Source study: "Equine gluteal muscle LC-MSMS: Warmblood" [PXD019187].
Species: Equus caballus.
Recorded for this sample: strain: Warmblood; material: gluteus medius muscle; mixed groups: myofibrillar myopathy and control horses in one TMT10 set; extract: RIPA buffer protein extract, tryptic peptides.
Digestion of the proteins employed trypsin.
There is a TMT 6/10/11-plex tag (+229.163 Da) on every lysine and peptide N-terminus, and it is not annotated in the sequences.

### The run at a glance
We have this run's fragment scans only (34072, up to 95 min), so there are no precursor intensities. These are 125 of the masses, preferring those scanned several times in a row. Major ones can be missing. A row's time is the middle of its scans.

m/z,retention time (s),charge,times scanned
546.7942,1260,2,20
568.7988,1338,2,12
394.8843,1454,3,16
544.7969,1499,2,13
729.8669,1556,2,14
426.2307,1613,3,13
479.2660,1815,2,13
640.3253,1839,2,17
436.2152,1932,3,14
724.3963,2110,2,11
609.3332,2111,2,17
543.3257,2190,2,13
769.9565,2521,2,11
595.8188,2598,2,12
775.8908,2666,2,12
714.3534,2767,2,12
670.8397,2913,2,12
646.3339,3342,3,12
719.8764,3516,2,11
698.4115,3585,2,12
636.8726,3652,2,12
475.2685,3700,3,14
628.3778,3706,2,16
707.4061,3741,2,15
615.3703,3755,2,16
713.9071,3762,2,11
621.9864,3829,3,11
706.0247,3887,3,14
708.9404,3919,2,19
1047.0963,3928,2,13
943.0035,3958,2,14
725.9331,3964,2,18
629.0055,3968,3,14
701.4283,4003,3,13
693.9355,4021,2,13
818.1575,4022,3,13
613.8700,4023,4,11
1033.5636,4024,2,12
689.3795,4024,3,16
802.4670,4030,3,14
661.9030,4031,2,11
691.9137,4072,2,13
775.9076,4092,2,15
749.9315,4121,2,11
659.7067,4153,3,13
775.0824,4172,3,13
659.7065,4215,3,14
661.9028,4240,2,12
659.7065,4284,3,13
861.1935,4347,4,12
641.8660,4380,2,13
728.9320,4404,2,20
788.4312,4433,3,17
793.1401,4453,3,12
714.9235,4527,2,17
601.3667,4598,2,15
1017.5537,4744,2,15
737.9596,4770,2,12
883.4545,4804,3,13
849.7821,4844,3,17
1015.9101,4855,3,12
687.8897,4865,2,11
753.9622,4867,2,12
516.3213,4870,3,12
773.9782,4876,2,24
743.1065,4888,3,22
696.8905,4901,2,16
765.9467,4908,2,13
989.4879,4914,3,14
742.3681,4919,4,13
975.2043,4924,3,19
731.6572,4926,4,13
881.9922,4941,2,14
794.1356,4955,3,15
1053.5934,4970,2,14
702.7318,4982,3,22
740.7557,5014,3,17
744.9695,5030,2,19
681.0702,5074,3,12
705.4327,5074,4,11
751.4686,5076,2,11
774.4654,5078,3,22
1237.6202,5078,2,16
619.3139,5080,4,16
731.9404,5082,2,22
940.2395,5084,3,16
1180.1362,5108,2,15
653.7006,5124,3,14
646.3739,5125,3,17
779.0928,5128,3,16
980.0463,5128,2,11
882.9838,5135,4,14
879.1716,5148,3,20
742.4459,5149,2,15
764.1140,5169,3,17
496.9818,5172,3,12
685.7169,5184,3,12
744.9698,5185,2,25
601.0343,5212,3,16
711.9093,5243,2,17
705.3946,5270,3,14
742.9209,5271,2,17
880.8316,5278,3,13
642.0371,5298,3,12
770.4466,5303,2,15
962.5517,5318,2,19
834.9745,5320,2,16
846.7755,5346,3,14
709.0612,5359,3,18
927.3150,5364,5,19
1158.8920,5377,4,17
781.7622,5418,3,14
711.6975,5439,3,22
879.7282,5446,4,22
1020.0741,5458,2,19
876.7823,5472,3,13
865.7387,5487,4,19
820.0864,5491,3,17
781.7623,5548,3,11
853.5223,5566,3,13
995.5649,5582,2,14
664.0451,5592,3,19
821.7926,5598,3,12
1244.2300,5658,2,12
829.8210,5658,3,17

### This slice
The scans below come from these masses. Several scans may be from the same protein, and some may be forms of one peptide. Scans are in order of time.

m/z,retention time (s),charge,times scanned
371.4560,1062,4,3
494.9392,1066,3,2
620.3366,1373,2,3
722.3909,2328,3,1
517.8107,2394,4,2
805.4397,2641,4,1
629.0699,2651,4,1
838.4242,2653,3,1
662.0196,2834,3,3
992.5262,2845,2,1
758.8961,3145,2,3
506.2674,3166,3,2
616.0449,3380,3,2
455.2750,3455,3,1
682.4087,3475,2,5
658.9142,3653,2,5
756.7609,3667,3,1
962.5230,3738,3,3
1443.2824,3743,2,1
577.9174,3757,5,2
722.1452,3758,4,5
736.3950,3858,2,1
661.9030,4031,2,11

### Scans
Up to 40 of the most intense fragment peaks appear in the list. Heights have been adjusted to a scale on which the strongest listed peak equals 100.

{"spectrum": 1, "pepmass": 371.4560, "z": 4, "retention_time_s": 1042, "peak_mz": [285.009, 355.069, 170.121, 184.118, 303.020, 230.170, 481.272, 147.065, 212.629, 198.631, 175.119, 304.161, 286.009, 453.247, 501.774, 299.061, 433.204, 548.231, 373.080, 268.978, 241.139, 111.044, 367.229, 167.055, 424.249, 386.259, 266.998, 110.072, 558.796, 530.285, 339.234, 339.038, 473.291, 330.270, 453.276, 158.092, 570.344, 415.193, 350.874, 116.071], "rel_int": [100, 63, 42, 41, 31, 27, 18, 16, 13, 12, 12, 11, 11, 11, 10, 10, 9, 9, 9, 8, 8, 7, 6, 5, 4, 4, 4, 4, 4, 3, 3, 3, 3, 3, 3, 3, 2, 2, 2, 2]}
Peak assignments:
175.12 y(1) +R
304.16 y(2) +E
433.20 y(3) +E
548.23 y(4) +D
453.25 y(5) 2+ +K
501.77 y(6) 2+ +P
530.29 y(7) 2+ +G
558.80 y(8) 2+ +G
367.23 b(1) +H
184.12 b(1) 2+
424.25 b(2) +G
212.63 b(2) 2+
481.27 b(3) +G
241.14 b(3) 2+
350.87 b(6) 3+ +PKD
158.09 y(1)-NH3
415.19 y(3)-H2O
339.23 a(1)
453.28 a(3)
570.34 int. PKD
110.07 Imm-H
230.17 whole tag
Sequence: HGGPKDEER [0.99]

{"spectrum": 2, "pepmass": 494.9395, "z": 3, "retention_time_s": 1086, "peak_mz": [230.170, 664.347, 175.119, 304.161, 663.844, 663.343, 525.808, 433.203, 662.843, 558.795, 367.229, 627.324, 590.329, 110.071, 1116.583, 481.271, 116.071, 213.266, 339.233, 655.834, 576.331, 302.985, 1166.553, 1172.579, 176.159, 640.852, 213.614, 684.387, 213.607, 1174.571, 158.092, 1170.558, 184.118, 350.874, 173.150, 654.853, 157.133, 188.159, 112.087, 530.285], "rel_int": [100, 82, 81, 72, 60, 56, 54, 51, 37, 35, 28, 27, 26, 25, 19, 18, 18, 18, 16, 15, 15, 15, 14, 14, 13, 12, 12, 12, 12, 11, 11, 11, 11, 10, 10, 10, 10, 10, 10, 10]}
The same neutral mass as scan 1, in a different charge state. Recurring here: scan 1's b(1), b(1) 2+, b(3), y(1), y(2), y(3), y(7) 2+ and y(8) 2+.
Peak assignments:
175.12 y(1) +R
304.16 y(2) +E
433.20 y(3) +E
530.29 y(7) 2+
1116.58 y(8) +G
558.80 y(8) 2+
367.23 b(1) +H
184.12 b(1) 2+
481.27 b(3) +GG
525.81 b(6) 2+ +PKD
590.33 b(7) 2+ +E
654.85 b(8) 2+ +E
158.09 y(1)-NH3
339.23 a(1)
110.07 Imm-H
112.09 Imm-R-NH3
230.17 whole tag
Sequence: HGGPKDEER [0.99]

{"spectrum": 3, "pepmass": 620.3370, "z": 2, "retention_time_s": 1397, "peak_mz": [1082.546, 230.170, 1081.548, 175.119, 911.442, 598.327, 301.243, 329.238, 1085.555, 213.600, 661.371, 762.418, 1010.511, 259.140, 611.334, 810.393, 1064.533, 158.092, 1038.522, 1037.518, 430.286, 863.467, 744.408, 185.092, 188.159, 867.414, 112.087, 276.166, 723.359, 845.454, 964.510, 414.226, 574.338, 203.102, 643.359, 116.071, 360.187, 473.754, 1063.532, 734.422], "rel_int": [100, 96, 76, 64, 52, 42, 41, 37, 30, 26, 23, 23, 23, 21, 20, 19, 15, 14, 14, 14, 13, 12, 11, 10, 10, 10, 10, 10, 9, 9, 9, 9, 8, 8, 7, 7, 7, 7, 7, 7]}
Peak assignments:
175.12 y(1) +R
276.17 y(2) +T
723.36 y(7)
810.39 y(8) +S
911.44 y(9) +T
329.24 b(1) +V
430.29 b(2) +T
574.34 b(4) +SG
661.37 b(5) +S
762.42 b(6) +T
863.47 b(7) +T
964.51 b(8) +T
158.09 y(1)-NH3
259.14 y(2)-NH3
360.19 y(3)-NH3
643.36 b(5)-H2O
744.41 b(6)-H2O
845.45 b(7)-H2O
301.24 a(1)
734.42 a(6)
611.33 p-H2O 2+
185.09 int. TT-H2O
203.10 int. TT
112.09 Imm-R-NH3
230.17 whole tag
Sequence: VTSGSTTTTR [0.99]

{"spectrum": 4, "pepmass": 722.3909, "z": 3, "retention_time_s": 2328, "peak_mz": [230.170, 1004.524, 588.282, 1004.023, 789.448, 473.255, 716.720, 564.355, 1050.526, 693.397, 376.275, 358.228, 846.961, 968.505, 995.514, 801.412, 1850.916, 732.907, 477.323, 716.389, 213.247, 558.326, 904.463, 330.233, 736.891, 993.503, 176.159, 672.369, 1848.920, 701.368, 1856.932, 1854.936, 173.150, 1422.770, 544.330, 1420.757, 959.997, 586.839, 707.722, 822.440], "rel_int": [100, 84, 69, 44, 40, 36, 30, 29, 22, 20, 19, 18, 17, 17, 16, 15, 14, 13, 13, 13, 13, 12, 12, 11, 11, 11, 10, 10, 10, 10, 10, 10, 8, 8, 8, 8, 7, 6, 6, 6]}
Peak assignments:
376.28 y(1) +K
477.32 y(2) +T
564.36 y(3) +S
693.40 y(4) +E
822.44 y(5) +E
993.50 y(7) +GN
1050.53 y(8) +G
732.91 y(10) 2+ +GK
789.45 y(11) 2+ +L
846.96 y(12) 2+ +D
358.23 b(1) +Q
473.26 b(2) +D
588.28 b(3) +D
701.37 b(4) +L
558.33 b(6) 2+ +GK
586.84 b(7) 2+ +G
672.37 b(9) 2+ +GN
736.89 b(10) 2+ +E
801.41 b(11) 2+ +E
330.23 a(1)
716.39 p-H2O 3+
716.72 p-NH3 3+
230.17 whole tag
Sequence: QDDLGKGGNEESTK [0.99]

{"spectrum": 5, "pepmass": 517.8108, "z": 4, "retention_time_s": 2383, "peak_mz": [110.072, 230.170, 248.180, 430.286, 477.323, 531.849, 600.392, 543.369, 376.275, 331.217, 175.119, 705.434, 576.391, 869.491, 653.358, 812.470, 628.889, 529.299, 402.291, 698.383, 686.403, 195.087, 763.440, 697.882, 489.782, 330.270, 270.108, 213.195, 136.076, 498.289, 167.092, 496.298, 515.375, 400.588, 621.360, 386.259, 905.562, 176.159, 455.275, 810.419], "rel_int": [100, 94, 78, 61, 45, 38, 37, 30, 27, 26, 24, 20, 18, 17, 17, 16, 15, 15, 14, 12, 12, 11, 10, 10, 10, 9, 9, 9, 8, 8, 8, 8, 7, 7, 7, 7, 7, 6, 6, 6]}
Peak assignments:
376.28 y(1) +K
477.32 y(2) +T
576.39 y(3) +V
705.43 y(4) +E
531.85 y(5) 2+ +K
400.59 y(6) 3+ +H
628.89 y(7) 2+ +G
686.40 y(8) 2+ +D
763.44 y(10) 2+ +GP
331.22 b(1) +T
430.29 b(2) +V
543.37 b(3) +I
600.39 b(4) +G
812.47 b(6) +PD
869.49 b(7) +G
455.28 b(9) 3+ +HK
498.29 b(10) 3+ +E
402.29 a(2)
515.38 a(3)
167.09 int. GH-CO
195.09 int. GH
270.11 int. GPD
110.07 Imm-H
230.17 whole tag
Sequence: TVIGPDGHKEVTK [0.99]

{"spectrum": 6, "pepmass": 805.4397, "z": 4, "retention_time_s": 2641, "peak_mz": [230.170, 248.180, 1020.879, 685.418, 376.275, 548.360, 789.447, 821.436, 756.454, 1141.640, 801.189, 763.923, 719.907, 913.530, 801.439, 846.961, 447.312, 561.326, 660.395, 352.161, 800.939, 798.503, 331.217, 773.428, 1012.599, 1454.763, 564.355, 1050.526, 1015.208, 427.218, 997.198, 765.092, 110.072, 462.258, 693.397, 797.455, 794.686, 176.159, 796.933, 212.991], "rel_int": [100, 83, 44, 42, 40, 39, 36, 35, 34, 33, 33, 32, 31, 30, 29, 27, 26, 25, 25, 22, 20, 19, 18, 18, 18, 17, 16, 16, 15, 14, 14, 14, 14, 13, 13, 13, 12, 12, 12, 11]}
Against scan 4, the neutral mass is about 1053.58 Da heavier. Recurring here: scan 4's y(1), y(3), y(4), y(8), y(11) 2+ and y(12) 2+.
Peak assignments:
376.28 y(1) +K
564.36 y(3) +ST
693.40 y(4) +E
1050.53 y(8)
789.45 y(11) 2+ +LGK
846.96 y(12) 2+ +D
765.09 y(15) 3+ +KQD
331.22 b(1) +T
462.26 b(2) +M
561.33 b(3) +V
660.40 b(4) +V
797.46 b(5) +H
763.92 b(9) 2+
821.44 b(10) 2+ +D
800.94 p-H2O 4+
801.19 p-NH3 4+
110.07 Imm-H
230.17 whole tag
801.44 p-NH3 4+ M+1
Sequence: TMVVHEKQDDLGKGGNEESTK [0.99]

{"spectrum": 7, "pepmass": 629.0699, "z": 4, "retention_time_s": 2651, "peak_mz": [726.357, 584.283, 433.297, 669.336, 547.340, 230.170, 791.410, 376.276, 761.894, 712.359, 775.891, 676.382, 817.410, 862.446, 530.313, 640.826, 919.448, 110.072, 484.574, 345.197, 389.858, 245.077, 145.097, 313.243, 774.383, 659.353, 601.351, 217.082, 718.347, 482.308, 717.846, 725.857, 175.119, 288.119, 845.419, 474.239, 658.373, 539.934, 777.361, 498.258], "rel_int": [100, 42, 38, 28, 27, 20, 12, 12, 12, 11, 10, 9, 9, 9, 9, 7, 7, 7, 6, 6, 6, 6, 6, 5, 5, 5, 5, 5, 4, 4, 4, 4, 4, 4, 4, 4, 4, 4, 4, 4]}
Peak assignments:
376.28 y(1) +K
433.30 y(2) +G
547.34 y(3) +N
676.38 y(4) +E
791.41 y(5) +D
862.45 y(6) +A
345.20 b(1) +D
474.24 b(2) +E
498.26 b(6) 2+
584.28 b(8) 2+ +GD
389.86 b(8) 3+
640.83 b(9) 2+ +L
669.34 b(10) 2+ +G
726.36 b(11) 2+ +N
484.57 b(11) 3+
775.89 b(12) 2+ +V
919.45 b(15) 2+ +TAD
530.31 y(3)-NH3
658.37 y(4)-H2O
659.35 y(4)-NH3
774.38 y(5)-NH3
845.42 y(6)-NH3
717.85 b(11)-NH3 2+
817.41 b(13)-H2O 2+
217.08 int. DE-CO
245.08 int. DE
288.12 int. TAD
110.07 Imm-H
230.17 whole tag
718.35 b(11)-NH3 2+ M+1
Sequence: DEERHVGDLGNVTADENGK [0.99]

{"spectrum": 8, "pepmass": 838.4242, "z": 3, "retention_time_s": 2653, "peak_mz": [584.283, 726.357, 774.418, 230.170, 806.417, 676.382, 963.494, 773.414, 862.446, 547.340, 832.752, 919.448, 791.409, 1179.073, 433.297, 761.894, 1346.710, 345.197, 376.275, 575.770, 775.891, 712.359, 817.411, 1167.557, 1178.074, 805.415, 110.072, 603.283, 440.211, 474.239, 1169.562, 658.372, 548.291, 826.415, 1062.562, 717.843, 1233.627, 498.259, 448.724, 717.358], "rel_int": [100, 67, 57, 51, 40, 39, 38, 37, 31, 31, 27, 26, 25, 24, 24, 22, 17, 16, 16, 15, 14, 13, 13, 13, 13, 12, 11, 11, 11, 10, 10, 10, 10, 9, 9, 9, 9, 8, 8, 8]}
The same neutral mass as scan 7, in a different charge state and at about the same time. Shared peaks include that scan's b(12) 2+, b(15) 2+, y(1), y(2), y(3), y(4), y(5) and y(6).
Peak assignments:
376.28 y(1) +K
433.30 y(2) +G
547.34 y(3) +N
676.38 y(4) +E
791.41 y(5) +D
862.45 y(6) +A
963.49 y(7) +T
1062.56 y(8) +V
1233.63 y(10) +GN
1346.71 y(11) +L
345.20 b(1) +D
474.24 b(2) +E
603.28 b(3) +E
448.72 b(5) 2+ +RH
498.26 b(6) 2+ +V
1167.56 b(8) +GD
584.28 b(8) 2+
726.36 b(11) 2+ +LGN
775.89 b(12) 2+ +V
826.42 b(13) 2+ +T
919.45 b(15) 2+ +AD
658.37 y(4)-H2O
440.21 b(5)-NH3 2+
575.77 b(8)-NH3 2+
717.36 b(11)-H2O 2+
717.84 b(11)-NH3 2+
817.41 b(13)-H2O 2+
832.75 p-NH3 3+
110.07 Imm-H
230.17 whole tag
Sequence: DEERHVGDLGNVTADENGK [0.99]

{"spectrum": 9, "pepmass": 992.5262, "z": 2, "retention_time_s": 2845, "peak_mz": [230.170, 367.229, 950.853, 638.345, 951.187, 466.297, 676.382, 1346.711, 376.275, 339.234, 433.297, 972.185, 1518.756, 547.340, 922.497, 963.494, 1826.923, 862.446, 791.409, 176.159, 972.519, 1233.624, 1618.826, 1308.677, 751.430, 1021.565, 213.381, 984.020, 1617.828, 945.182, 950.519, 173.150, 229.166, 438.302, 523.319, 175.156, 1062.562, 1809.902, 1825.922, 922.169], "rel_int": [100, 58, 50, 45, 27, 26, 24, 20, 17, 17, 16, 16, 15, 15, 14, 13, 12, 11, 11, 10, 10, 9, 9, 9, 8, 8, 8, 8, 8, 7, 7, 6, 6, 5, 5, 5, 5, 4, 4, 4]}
Compared with scan 7, this peptide measures about 529.21 Da lighter. Recurring here: that scan's y(1), y(2), y(3), y(4), y(5) and y(6).
Peak assignments:
376.28 y(1) +K
433.30 y(2) +G
547.34 y(3) +N
676.38 y(4) +E
791.41 y(5) +D
862.45 y(6) +A
963.49 y(7) +T
1062.56 y(8) +V
1233.62 y(10) +GN
1346.71 y(11) +L
1518.76 y(13) +GD
1617.83 y(14) +V
367.23 b(1) +H
466.30 b(2) +V
523.32 b(3) +G
638.35 b(4) +D
751.43 b(5) +L
922.50 b(7) +GN
1021.57 b(8) +V
1308.68 b(11) +TAD
339.23 a(1)
438.30 a(2)
984.02 p-NH3 2+
230.17 whole tag
1618.83 y(14) M+1
Sequence: HVGDLGNVTADENGK [0.99]

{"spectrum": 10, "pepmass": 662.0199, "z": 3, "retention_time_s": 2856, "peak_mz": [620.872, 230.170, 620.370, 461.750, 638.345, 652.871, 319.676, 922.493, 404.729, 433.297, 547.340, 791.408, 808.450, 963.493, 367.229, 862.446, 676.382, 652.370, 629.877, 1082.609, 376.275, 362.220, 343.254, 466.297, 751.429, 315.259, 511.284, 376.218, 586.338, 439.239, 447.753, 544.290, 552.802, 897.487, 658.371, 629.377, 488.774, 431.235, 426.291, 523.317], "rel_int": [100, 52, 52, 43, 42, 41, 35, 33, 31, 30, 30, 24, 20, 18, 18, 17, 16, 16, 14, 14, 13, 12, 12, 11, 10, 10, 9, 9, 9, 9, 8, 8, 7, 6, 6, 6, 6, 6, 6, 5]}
Same neutral mass as scan 9, at another charge and at about the same time. Recurring here: scan 9's b(7), y(1), y(2), y(3), y(4), y(5), y(6) and y(7).
Peak assignments:
376.28 y(1) +K
433.30 y(2) +G
547.34 y(3) +N
676.38 y(4) +E
791.41 y(5) +D
862.45 y(6) +A
963.49 y(7) +T
367.23 b(1) +H
466.30 b(2) +V
523.32 b(3) +G
638.35 b(4) +D
319.68 b(4) 2+
751.43 b(5) +L
376.22 b(5) 2+
808.45 b(6) +G
404.73 b(6) 2+
922.49 b(7) +N
461.75 b(7) 2+
511.28 b(8) 2+ +V
658.37 y(4)-H2O
552.80 b(9)-H2O 2+
230.17 whole tag
Sequence: HVGDLGNVTADENGK [0.99]

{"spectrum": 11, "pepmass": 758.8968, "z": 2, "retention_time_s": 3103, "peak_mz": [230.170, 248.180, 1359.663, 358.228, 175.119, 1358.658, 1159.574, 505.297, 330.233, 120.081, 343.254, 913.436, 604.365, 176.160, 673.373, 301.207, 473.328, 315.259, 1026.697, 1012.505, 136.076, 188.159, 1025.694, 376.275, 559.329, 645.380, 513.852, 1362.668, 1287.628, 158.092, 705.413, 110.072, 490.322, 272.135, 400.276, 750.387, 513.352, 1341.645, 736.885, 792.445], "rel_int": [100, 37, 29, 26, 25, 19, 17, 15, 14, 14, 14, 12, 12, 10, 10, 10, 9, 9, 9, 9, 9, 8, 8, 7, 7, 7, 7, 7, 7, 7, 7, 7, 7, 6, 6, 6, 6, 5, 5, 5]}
Peak assignments:
175.12 y(1) +R
913.44 y(8)
1012.51 y(9) +V
1159.57 y(10) +F
358.23 b(1) +Q
505.30 b(2) +F
604.37 b(3) +V
705.41 b(4) +T
792.45 b(5) +S
158.09 y(1)-NH3
272.14 y(2)-NH3
330.23 a(1)
750.39 p-NH3 2+
120.08 Imm-F
230.17 whole tag
Sequence: QFVTSSTTFNR [0.99]

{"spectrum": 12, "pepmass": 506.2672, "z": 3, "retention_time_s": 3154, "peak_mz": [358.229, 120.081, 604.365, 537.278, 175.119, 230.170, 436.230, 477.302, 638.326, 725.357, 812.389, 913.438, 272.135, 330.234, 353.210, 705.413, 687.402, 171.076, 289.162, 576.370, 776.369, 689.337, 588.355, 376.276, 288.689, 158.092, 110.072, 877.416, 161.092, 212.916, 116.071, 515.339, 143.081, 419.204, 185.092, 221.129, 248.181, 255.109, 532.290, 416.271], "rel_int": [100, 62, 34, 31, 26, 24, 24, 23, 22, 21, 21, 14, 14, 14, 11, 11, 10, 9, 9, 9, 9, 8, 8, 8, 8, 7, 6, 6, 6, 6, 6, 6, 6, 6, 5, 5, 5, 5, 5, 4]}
The same neutral mass as scan 11, at another charge. Shared peaks include scan 11's b(1), b(3), b(4), y(1) and y(8).
Peak assignments:
175.12 y(1) +R
289.16 y(2) +N
436.23 y(3) +F
537.28 y(4) +T
638.33 y(5) +T
725.36 y(6) +S
812.39 y(7) +S
913.44 y(8) +T
358.23 b(1) +Q
604.37 b(3) +FV
705.41 b(4) +T
158.09 y(1)-NH3
272.14 y(2)-NH3
419.20 y(3)-NH3
687.40 b(4)-H2O
330.23 a(1)
477.30 a(2)
576.37 a(3)
120.08 Imm-F
230.17 whole tag
Sequence: QFVTSSTTFNR [0.99]

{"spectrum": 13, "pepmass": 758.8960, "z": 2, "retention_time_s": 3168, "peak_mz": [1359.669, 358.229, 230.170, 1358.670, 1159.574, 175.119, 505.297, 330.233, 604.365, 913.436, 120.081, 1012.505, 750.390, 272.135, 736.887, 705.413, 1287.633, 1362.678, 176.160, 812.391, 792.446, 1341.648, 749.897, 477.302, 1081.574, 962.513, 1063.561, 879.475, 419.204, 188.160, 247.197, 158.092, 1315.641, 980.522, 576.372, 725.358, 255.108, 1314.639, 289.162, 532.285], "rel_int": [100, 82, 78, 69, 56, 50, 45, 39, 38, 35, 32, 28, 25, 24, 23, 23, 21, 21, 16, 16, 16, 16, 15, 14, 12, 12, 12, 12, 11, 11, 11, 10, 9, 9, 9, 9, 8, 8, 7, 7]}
The same precursor as scan 11. Shared peaks include scan 11's b(2), b(3), b(4), b(5), y(1), y(8), y(9) and y(10).
Peak assignments:
175.12 y(1) +R
289.16 y(2) +N
725.36 y(6)
812.39 y(7) +S
913.44 y(8) +T
1012.51 y(9) +V
1159.57 y(10) +F
358.23 b(1) +Q
505.30 b(2) +F
604.37 b(3) +V
705.41 b(4) +T
792.45 b(5) +S
879.48 b(6) +S
980.52 b(7) +T
1081.57 b(8) +T
158.09 y(1)-NH3
272.14 y(2)-NH3
419.20 y(3)-NH3
962.51 b(7)-H2O
1063.56 b(8)-H2O
330.23 a(1)
477.30 a(2)
576.37 a(3)
749.90 p-H2O 2+
750.39 p-NH3 2+
120.08 Imm-F
230.17 whole tag
Sequence: QFVTSSTTFNR [0.99]

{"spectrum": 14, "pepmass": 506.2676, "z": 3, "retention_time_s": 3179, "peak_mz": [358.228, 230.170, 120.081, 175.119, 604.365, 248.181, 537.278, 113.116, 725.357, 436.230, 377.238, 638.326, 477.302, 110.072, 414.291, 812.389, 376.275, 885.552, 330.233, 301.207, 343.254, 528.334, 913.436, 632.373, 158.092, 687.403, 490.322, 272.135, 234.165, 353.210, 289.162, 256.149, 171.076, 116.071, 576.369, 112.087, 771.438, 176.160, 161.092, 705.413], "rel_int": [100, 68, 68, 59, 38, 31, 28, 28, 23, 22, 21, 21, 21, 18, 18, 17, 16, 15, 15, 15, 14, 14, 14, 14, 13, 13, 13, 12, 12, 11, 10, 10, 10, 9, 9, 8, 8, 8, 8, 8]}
Same precursor as scan 12 and at about the same time. The peaks in common include that scan's y(1), y(2), y(3), y(4), y(5), y(6), y(7) and y(8).
Peak assignments:
175.12 y(1) +R
289.16 y(2) +N
436.23 y(3) +F
537.28 y(4) +T
638.33 y(5) +T
725.36 y(6) +S
812.39 y(7) +S
913.44 y(8) +T
358.23 b(1) +Q
604.37 b(3) +FV
705.41 b(4) +T
158.09 y(1)-NH3
272.14 y(2)-NH3
687.40 b(4)-H2O
330.23 a(1)
477.30 a(2)
576.37 a(3)
112.09 Imm-R-NH3
120.08 Imm-F
230.17 whole tag
Sequence: QFVTSSTTFNR [0.99]

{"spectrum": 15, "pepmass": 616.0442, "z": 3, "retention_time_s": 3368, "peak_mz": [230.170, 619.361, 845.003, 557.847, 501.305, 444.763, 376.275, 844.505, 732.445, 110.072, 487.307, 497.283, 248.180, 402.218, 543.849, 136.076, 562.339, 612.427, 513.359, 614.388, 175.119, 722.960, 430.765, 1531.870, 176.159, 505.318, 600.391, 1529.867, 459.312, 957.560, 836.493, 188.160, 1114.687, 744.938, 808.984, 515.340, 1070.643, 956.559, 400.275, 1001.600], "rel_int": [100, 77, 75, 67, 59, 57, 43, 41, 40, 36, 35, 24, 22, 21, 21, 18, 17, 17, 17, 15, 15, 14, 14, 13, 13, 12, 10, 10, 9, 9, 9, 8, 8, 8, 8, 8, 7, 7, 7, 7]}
Peak assignments:
376.28 y(1) +K
505.32 y(2) +E
562.34 y(3) +G
619.36 y(4) +G
732.45 y(5) +I
722.96 y(9) 2+
402.22 b(2) +GD
444.76 b(4) 2+ +KE
1001.60 b(5) +L
501.31 b(5) 2+
1114.69 b(6) +L
557.85 b(6) 2+
614.39 b(7) 2+ +I
487.31 y(2)-H2O
600.39 int. KEL
230.17 whole tag
Sequence: GDKELLIGGEK [0.99]

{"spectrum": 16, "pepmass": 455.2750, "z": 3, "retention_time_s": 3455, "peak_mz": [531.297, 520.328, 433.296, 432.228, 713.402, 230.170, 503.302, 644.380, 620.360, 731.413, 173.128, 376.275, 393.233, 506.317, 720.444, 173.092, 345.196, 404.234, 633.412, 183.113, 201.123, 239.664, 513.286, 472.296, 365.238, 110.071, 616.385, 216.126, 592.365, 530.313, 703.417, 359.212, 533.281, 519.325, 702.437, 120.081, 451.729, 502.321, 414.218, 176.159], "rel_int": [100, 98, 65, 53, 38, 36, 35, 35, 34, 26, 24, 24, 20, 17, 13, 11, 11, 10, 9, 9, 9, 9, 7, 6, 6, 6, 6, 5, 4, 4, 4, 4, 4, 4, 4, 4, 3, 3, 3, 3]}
Peak assignments:
376.28 y(1) +K
433.30 y(2) +G
520.33 y(3) +S
633.41 y(4) +L
720.44 y(5) +S
345.20 b(1) +D
432.23 b(2) +S
531.30 b(3) +V
644.38 b(4) +I
731.41 b(5) +S
502.32 y(3)-H2O
616.39 y(4)-NH3
702.44 y(5)-H2O
703.42 y(5)-NH3
414.22 b(2)-H2O
513.29 b(3)-H2O
713.40 b(5)-H2O
404.23 a(2)
503.30 a(3)
173.13 int. IS-CO
183.11 int. IS-H2O
201.12 int. IS
230.17 whole tag
Sequence: DSVISLSGK [0.99]

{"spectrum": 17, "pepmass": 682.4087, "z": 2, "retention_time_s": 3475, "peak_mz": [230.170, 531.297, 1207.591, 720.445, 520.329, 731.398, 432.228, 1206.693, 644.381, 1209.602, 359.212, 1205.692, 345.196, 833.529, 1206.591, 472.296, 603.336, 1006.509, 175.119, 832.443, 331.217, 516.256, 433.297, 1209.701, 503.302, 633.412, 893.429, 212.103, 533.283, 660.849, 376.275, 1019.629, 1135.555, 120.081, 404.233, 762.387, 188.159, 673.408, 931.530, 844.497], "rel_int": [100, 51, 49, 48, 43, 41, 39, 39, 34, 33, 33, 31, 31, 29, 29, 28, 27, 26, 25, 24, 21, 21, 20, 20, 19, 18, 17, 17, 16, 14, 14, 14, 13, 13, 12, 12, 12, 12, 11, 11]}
The same neutral mass as scan 16, at another charge and at about the same time. Shared peaks include scan 16's b(2), b(3), b(4), y(1), y(2), y(3), y(4) and y(5).
Peak assignments:
376.28 y(1) +K
433.30 y(2) +G
520.33 y(3) +S
633.41 y(4) +L
720.45 y(5) +S
833.53 y(6) +I
1019.63 y(8) +SV
345.20 b(1) +D
432.23 b(2) +S
531.30 b(3) +V
644.38 b(4) +I
844.50 b(6) +SL
931.53 b(7) +S
404.23 a(2)
503.30 a(3)
673.41 p-H2O 2+
230.17 whole tag
Sequence: DSVISLSGK [0.99]
Likely also present: ELMQTPNFR, charge 2, m/z 682.86; its peaks: y(1) 175.12, b(2) 472.30, y(4) 533.28, b(3) 603.34, b(4) 731.40, y(6) 762.39, b(5) 832.44, y(7) 893.43, y(8) 1006.51

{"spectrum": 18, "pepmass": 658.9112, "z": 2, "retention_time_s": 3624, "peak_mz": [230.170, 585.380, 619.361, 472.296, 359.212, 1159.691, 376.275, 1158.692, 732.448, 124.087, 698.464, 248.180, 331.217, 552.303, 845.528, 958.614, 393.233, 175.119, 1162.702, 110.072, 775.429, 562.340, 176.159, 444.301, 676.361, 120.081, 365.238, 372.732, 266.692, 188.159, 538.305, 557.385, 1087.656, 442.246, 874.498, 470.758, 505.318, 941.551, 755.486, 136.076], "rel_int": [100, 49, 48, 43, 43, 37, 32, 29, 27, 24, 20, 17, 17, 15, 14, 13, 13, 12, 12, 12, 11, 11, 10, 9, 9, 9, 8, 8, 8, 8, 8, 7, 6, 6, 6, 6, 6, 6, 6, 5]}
Against scan 15, the neutral mass is about 529.30 Da lighter. Recurring here: that scan's y(1), y(2), y(3), y(4) and y(5). Moved by the same mass: that scan's b(5) to 472.30 (b(2) here), b(6) to 585.38 (b(3) here).
Peak assignments:
376.28 y(1) +K
505.32 y(2) +E
562.34 y(3) +G
619.36 y(4) +G
732.45 y(5) +I
845.53 y(6) +L
958.61 y(7) +L
359.21 b(1) +E
472.30 b(2) +L
585.38 b(3) +L
698.46 b(4) +I
755.49 b(5) +G
941.55 b(7) +GE
331.22 a(1)
444.30 a(2)
557.39 a(3)
230.17 whole tag
Sequence: ELLIGGEK [0.99]

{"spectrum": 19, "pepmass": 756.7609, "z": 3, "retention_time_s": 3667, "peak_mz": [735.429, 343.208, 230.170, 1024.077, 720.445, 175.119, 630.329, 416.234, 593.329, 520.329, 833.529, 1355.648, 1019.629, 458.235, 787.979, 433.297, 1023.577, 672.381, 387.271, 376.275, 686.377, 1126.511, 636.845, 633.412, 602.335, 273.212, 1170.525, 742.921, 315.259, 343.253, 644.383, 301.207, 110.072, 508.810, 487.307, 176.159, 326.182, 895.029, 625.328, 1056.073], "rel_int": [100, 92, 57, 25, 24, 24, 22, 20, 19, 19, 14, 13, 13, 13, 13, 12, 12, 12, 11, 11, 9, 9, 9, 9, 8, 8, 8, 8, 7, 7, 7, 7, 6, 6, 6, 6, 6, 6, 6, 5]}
Compared with scan 16, this peptide measures about 904.46 Da heavier. Shared peaks include that scan's y(1), y(2), y(3), y(4) and y(5).
Peak assignments:
376.28 y(1) +K
433.30 y(2) +G
520.33 y(3) +S
633.41 y(4) +L
720.45 y(5) +S
833.53 y(6) +I
1019.63 y(8) +SV
301.21 b(1) +A
416.23 b(2) +D
630.33 b(4) +VD
625.33 b(7) 2+ +M[+15.9949]KD
273.21 a(1)
487.31 a(3)
602.34 a(4)
735.43 p-CH4SO 3+
230.17 whole tag
Sequence: ADVDM[+15.9949]KDSVISLSGK [0.99]

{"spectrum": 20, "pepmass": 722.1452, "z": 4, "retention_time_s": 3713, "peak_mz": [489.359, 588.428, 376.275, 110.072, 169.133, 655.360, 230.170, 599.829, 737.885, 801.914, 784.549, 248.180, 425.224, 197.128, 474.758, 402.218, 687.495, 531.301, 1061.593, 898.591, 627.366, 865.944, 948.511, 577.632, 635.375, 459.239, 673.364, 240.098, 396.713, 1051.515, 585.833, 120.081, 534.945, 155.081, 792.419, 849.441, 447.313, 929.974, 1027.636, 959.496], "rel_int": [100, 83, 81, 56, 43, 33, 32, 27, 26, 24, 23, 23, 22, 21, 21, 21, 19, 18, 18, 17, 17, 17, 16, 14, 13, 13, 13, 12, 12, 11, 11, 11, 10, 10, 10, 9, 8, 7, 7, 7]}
Peak assignments:
376.28 y(1) +K
489.36 y(2) +L
588.43 y(3) +V
687.50 y(4) +V
784.55 y(5) +P
898.59 y(7) +GG
1027.64 y(8) +E
402.22 b(2) +GD
459.24 b(3) +G
655.36 b(5) +PV
792.42 b(6) +H
396.71 b(6) 2+
849.44 b(7) +G
425.22 b(7) 2+
948.51 b(8) +V
474.76 b(8) 2+
1061.59 b(9) +I
531.30 b(9) 2+
599.83 b(10) 2+ +H
673.36 b(11) 2+ +F
737.89 b(12) 2+ +E
801.91 b(13) 2+ +Q
534.95 b(13) 3+
865.94 b(14) 2+ +Q
577.63 b(14) 3+
929.97 b(15) 2+ +Q
1051.52 b(18) 2+ +EGG
627.37 a(5)
155.08 int. GP
169.13 int. PV-CO
197.13 int. PV
110.07 Imm-H
120.08 Imm-F
230.17 whole tag
Sequence: GDGPVHGVIHFEQQQEGGPVVLK [0.99]

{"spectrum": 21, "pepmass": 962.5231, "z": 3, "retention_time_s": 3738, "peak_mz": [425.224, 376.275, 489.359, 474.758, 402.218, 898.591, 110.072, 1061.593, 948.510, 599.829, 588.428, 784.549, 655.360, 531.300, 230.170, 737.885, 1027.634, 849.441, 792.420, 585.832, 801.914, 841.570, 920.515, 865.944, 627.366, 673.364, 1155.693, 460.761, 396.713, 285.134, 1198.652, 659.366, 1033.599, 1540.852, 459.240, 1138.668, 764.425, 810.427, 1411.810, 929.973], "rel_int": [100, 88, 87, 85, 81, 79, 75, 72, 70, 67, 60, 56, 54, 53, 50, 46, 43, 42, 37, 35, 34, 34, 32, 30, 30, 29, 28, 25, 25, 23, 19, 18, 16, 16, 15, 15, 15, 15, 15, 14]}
Same neutral mass as scan 20, at another charge and at about the same time. Recurring here: that scan's b(14) 2+, b(15) 2+, y(1), y(2), y(3), y(5), y(7) and y(8).
Peak assignments:
376.28 y(1) +K
489.36 y(2) +L
588.43 y(3) +V
784.55 y(5) +PV
841.57 y(6) +G
898.59 y(7) +G
1027.63 y(8) +E
1155.69 y(9) +Q
1411.81 y(11) +QQ
1540.85 y(12) +E
402.22 b(2) +GD
459.24 b(3) +G
655.36 b(5) +PV
792.42 b(6) +H
396.71 b(6) 2+
849.44 b(7) +G
425.22 b(7) 2+
948.51 b(8) +V
474.76 b(8) 2+
1061.59 b(9) +I
531.30 b(9) 2+
1198.65 b(10) +H
599.83 b(10) 2+
673.36 b(11) 2+ +F
737.89 b(12) 2+ +E
801.91 b(13) 2+ +Q
865.94 b(14) 2+ +Q
929.97 b(15) 2+ +Q
1138.67 y(9)-NH3
627.37 a(5)
764.43 a(6)
920.52 a(8)
1033.60 a(9)
285.13 int. HF
110.07 Imm-H
230.17 whole tag
Sequence: GDGPVHGVIHFEQQQEGGPVVLK [0.99]

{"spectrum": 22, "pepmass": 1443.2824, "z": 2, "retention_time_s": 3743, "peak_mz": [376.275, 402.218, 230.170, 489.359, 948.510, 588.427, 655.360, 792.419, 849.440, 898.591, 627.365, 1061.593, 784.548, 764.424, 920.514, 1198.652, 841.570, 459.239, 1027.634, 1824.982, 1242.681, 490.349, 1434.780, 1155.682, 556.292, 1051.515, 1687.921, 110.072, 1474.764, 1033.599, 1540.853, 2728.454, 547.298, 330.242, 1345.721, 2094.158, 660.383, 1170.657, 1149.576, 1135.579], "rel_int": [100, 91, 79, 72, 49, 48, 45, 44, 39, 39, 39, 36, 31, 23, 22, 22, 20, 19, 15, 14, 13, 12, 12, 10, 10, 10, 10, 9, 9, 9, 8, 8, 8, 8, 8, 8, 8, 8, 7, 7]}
The same neutral mass as scan 20, in a different charge state. Recurring here: scan 20's b(9), b(18) 2+, y(1), y(2), y(3), y(5), y(7) and y(8).
Peak assignments:
376.28 y(1) +K
489.36 y(2) +L
588.43 y(3) +V
784.55 y(5) +PV
841.57 y(6) +G
898.59 y(7) +G
1027.63 y(8) +E
1155.68 y(9) +Q
1540.85 y(12) +EQQ
1687.92 y(13) +F
1824.98 y(14) +H
2094.16 y(17) +GVI
1242.68 y(21) 2+
402.22 b(2) +GD
459.24 b(3) +G
556.29 b(4) +P
655.36 b(5) +V
792.42 b(6) +H
849.44 b(7) +G
948.51 b(8) +V
1061.59 b(9) +I
1198.65 b(10) +H
1345.72 b(11) +F
1474.76 b(12) +E
1051.52 b(18) 2+
1149.58 b(20) 2+ +PV
627.37 a(5)
764.42 a(6)
920.51 a(8)
1033.60 a(9)
1170.66 a(10)
1434.78 p-NH3 2+
110.07 Imm-H
230.17 whole tag
Sequence: GDGPVHGVIHFEQQQEGGPVVLK [0.99]

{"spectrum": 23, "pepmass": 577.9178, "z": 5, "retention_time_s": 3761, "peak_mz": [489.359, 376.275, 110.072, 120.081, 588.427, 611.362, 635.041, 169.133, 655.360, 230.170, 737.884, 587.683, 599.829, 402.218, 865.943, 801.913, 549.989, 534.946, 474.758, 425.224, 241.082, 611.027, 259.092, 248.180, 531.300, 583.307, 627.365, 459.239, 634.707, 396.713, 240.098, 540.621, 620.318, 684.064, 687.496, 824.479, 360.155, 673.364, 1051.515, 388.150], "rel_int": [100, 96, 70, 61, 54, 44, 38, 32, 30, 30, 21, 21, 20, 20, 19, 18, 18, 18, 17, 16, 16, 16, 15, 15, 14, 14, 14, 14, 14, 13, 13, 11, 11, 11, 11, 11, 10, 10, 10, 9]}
Same neutral mass as scan 20, in a different charge state. Recurring here: scan 20's b(13) 2+, b(13) 3+, b(14) 2+, b(18) 2+, y(1), y(2), y(3) and y(4).
Peak assignments:
376.28 y(1) +K
489.36 y(2) +L
588.43 y(3) +V
687.50 y(4) +V
402.22 b(2) +GD
459.24 b(3) +G
655.36 b(5) +PV
396.71 b(6) 2+ +H
425.22 b(7) 2+ +G
474.76 b(8) 2+ +V
531.30 b(9) 2+ +I
599.83 b(10) 2+ +H
673.36 b(11) 2+ +F
737.88 b(12) 2+ +E
801.91 b(13) 2+ +Q
534.95 b(13) 3+
865.94 b(14) 2+ +Q
620.32 b(15) 3+ +Q
1051.52 b(18) 2+ +EGG
627.37 a(5)
110.07 Imm-H
120.08 Imm-F
230.17 whole tag
Sequence: GDGPVHGVIHFEQQQEGGPVVLK [0.99]

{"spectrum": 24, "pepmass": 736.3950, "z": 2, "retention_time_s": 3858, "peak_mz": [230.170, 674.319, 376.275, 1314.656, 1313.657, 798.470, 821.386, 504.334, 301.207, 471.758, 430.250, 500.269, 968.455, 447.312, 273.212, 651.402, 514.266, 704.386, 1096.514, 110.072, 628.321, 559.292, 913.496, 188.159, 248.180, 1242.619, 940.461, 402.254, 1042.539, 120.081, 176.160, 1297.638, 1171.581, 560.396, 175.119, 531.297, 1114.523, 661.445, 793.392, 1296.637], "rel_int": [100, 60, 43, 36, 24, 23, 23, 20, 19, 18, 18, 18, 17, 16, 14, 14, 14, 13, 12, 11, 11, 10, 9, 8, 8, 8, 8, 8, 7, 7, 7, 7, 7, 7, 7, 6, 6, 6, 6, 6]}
Peak assignments:
376.28 y(1) +K
504.33 y(2) +Q
651.40 y(3) +F
798.47 y(4) +F
913.50 y(5) +D
1042.54 y(6) +E
1171.58 y(7) +E
301.21 b(1) +A
430.25 b(2) +E
559.29 b(3) +E
674.32 b(4) +D
821.39 b(5) +F
968.46 b(6) +F
1096.51 b(7) +Q
273.21 a(1)
402.25 a(2)
531.30 a(3)
793.39 a(5)
940.46 a(6)
120.08 Imm-F
230.17 whole tag
Sequence: AEEDFFQK [0.99]

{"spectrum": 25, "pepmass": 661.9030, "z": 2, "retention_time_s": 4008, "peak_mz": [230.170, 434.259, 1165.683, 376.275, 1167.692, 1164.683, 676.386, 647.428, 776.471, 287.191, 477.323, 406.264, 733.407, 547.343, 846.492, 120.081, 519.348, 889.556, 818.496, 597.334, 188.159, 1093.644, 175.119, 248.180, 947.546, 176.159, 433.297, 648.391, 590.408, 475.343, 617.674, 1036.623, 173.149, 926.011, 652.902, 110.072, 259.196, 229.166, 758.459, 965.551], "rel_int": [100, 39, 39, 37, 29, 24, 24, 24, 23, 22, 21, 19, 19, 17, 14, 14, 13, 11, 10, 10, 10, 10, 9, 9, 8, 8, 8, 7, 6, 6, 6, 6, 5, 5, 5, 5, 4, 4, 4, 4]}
Peak assignments:
376.28 y(1) +K
477.32 y(2) +T
590.41 y(3) +L
647.43 y(4) +G
776.47 y(5) +E
889.56 y(6) +I
1036.62 y(7) +F
287.19 b(1) +G
434.26 b(2) +F
547.34 b(3) +I
676.39 b(4) +E
733.41 b(5) +G
846.49 b(6) +L
947.55 b(7) +T
758.46 y(5)-H2O
259.20 a(1)
406.26 a(2)
519.35 a(3)
648.39 a(4)
818.50 a(6)
652.90 p-H2O 2+
120.08 Imm-F
230.17 whole tag
Sequence: GFIEGLTK [0.99]

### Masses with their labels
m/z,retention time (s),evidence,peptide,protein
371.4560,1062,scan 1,HGGPKDEER,SOD1
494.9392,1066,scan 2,HGGPKDEER,SOD1
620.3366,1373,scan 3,VTSGSTTTTR,FGA
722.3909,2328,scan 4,QDDLGKGGNEESTK,SOD1
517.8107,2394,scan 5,TVIGPDGHKEVTK,FGA
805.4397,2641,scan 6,TMVVHEKQDDLGKGGNEESTK,SOD1
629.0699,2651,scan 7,DEERHVGDLGNVTADENGK,SOD1
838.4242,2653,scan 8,DEERHVGDLGNVTADENGK,SOD1
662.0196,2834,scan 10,HVGDLGNVTADENGK,SOD1
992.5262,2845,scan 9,HVGDLGNVTADENGK,SOD1
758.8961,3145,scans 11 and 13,QFVTSSTTFNR,FGA
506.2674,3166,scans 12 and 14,QFVTSSTTFNR,FGA
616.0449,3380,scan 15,GDKELLIGGEK,FGA
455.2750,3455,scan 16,DSVISLSGK,SOD1
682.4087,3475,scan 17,DSVISLSGK,SOD1
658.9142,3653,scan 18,ELLIGGEK,FGA
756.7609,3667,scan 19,ADVDM[+15.9949]KDSVISLSGK,SOD1
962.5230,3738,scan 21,GDGPVHGVIHFEQQQEGGPVVLK,SOD1
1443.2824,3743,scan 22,GDGPVHGVIHFEQQQEGGPVVLK,SOD1
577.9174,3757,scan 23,GDGPVHGVIHFEQQQEGGPVVLK,SOD1
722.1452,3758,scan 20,GDGPVHGVIHFEQQQEGGPVVLK,SOD1
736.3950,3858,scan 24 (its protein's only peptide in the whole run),AEEDFFQK,FBXO30 (rests on one peptide)
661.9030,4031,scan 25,GFIEGLTK,SOD1

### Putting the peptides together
- Scans 1, 2, 4, 6, 7, 8, 9, 10, 16, 17, 19, 20, 21, 22, 23 and 25: 9 peptides of Superoxide dismutase [Cu-Zn] (SOD1, P00443). These scans cover residues 11-41, 72-110 and 117-137 of its 154 residues.
- Scans 3, 5, 11, 12, 13, 14, 15 and 18: 5 peptides of Fibrinogen alpha chain (FGA, A0A3Q2HTG2). These scans cover residues 544-564, 574-586 and 669-679 of its 733 residues.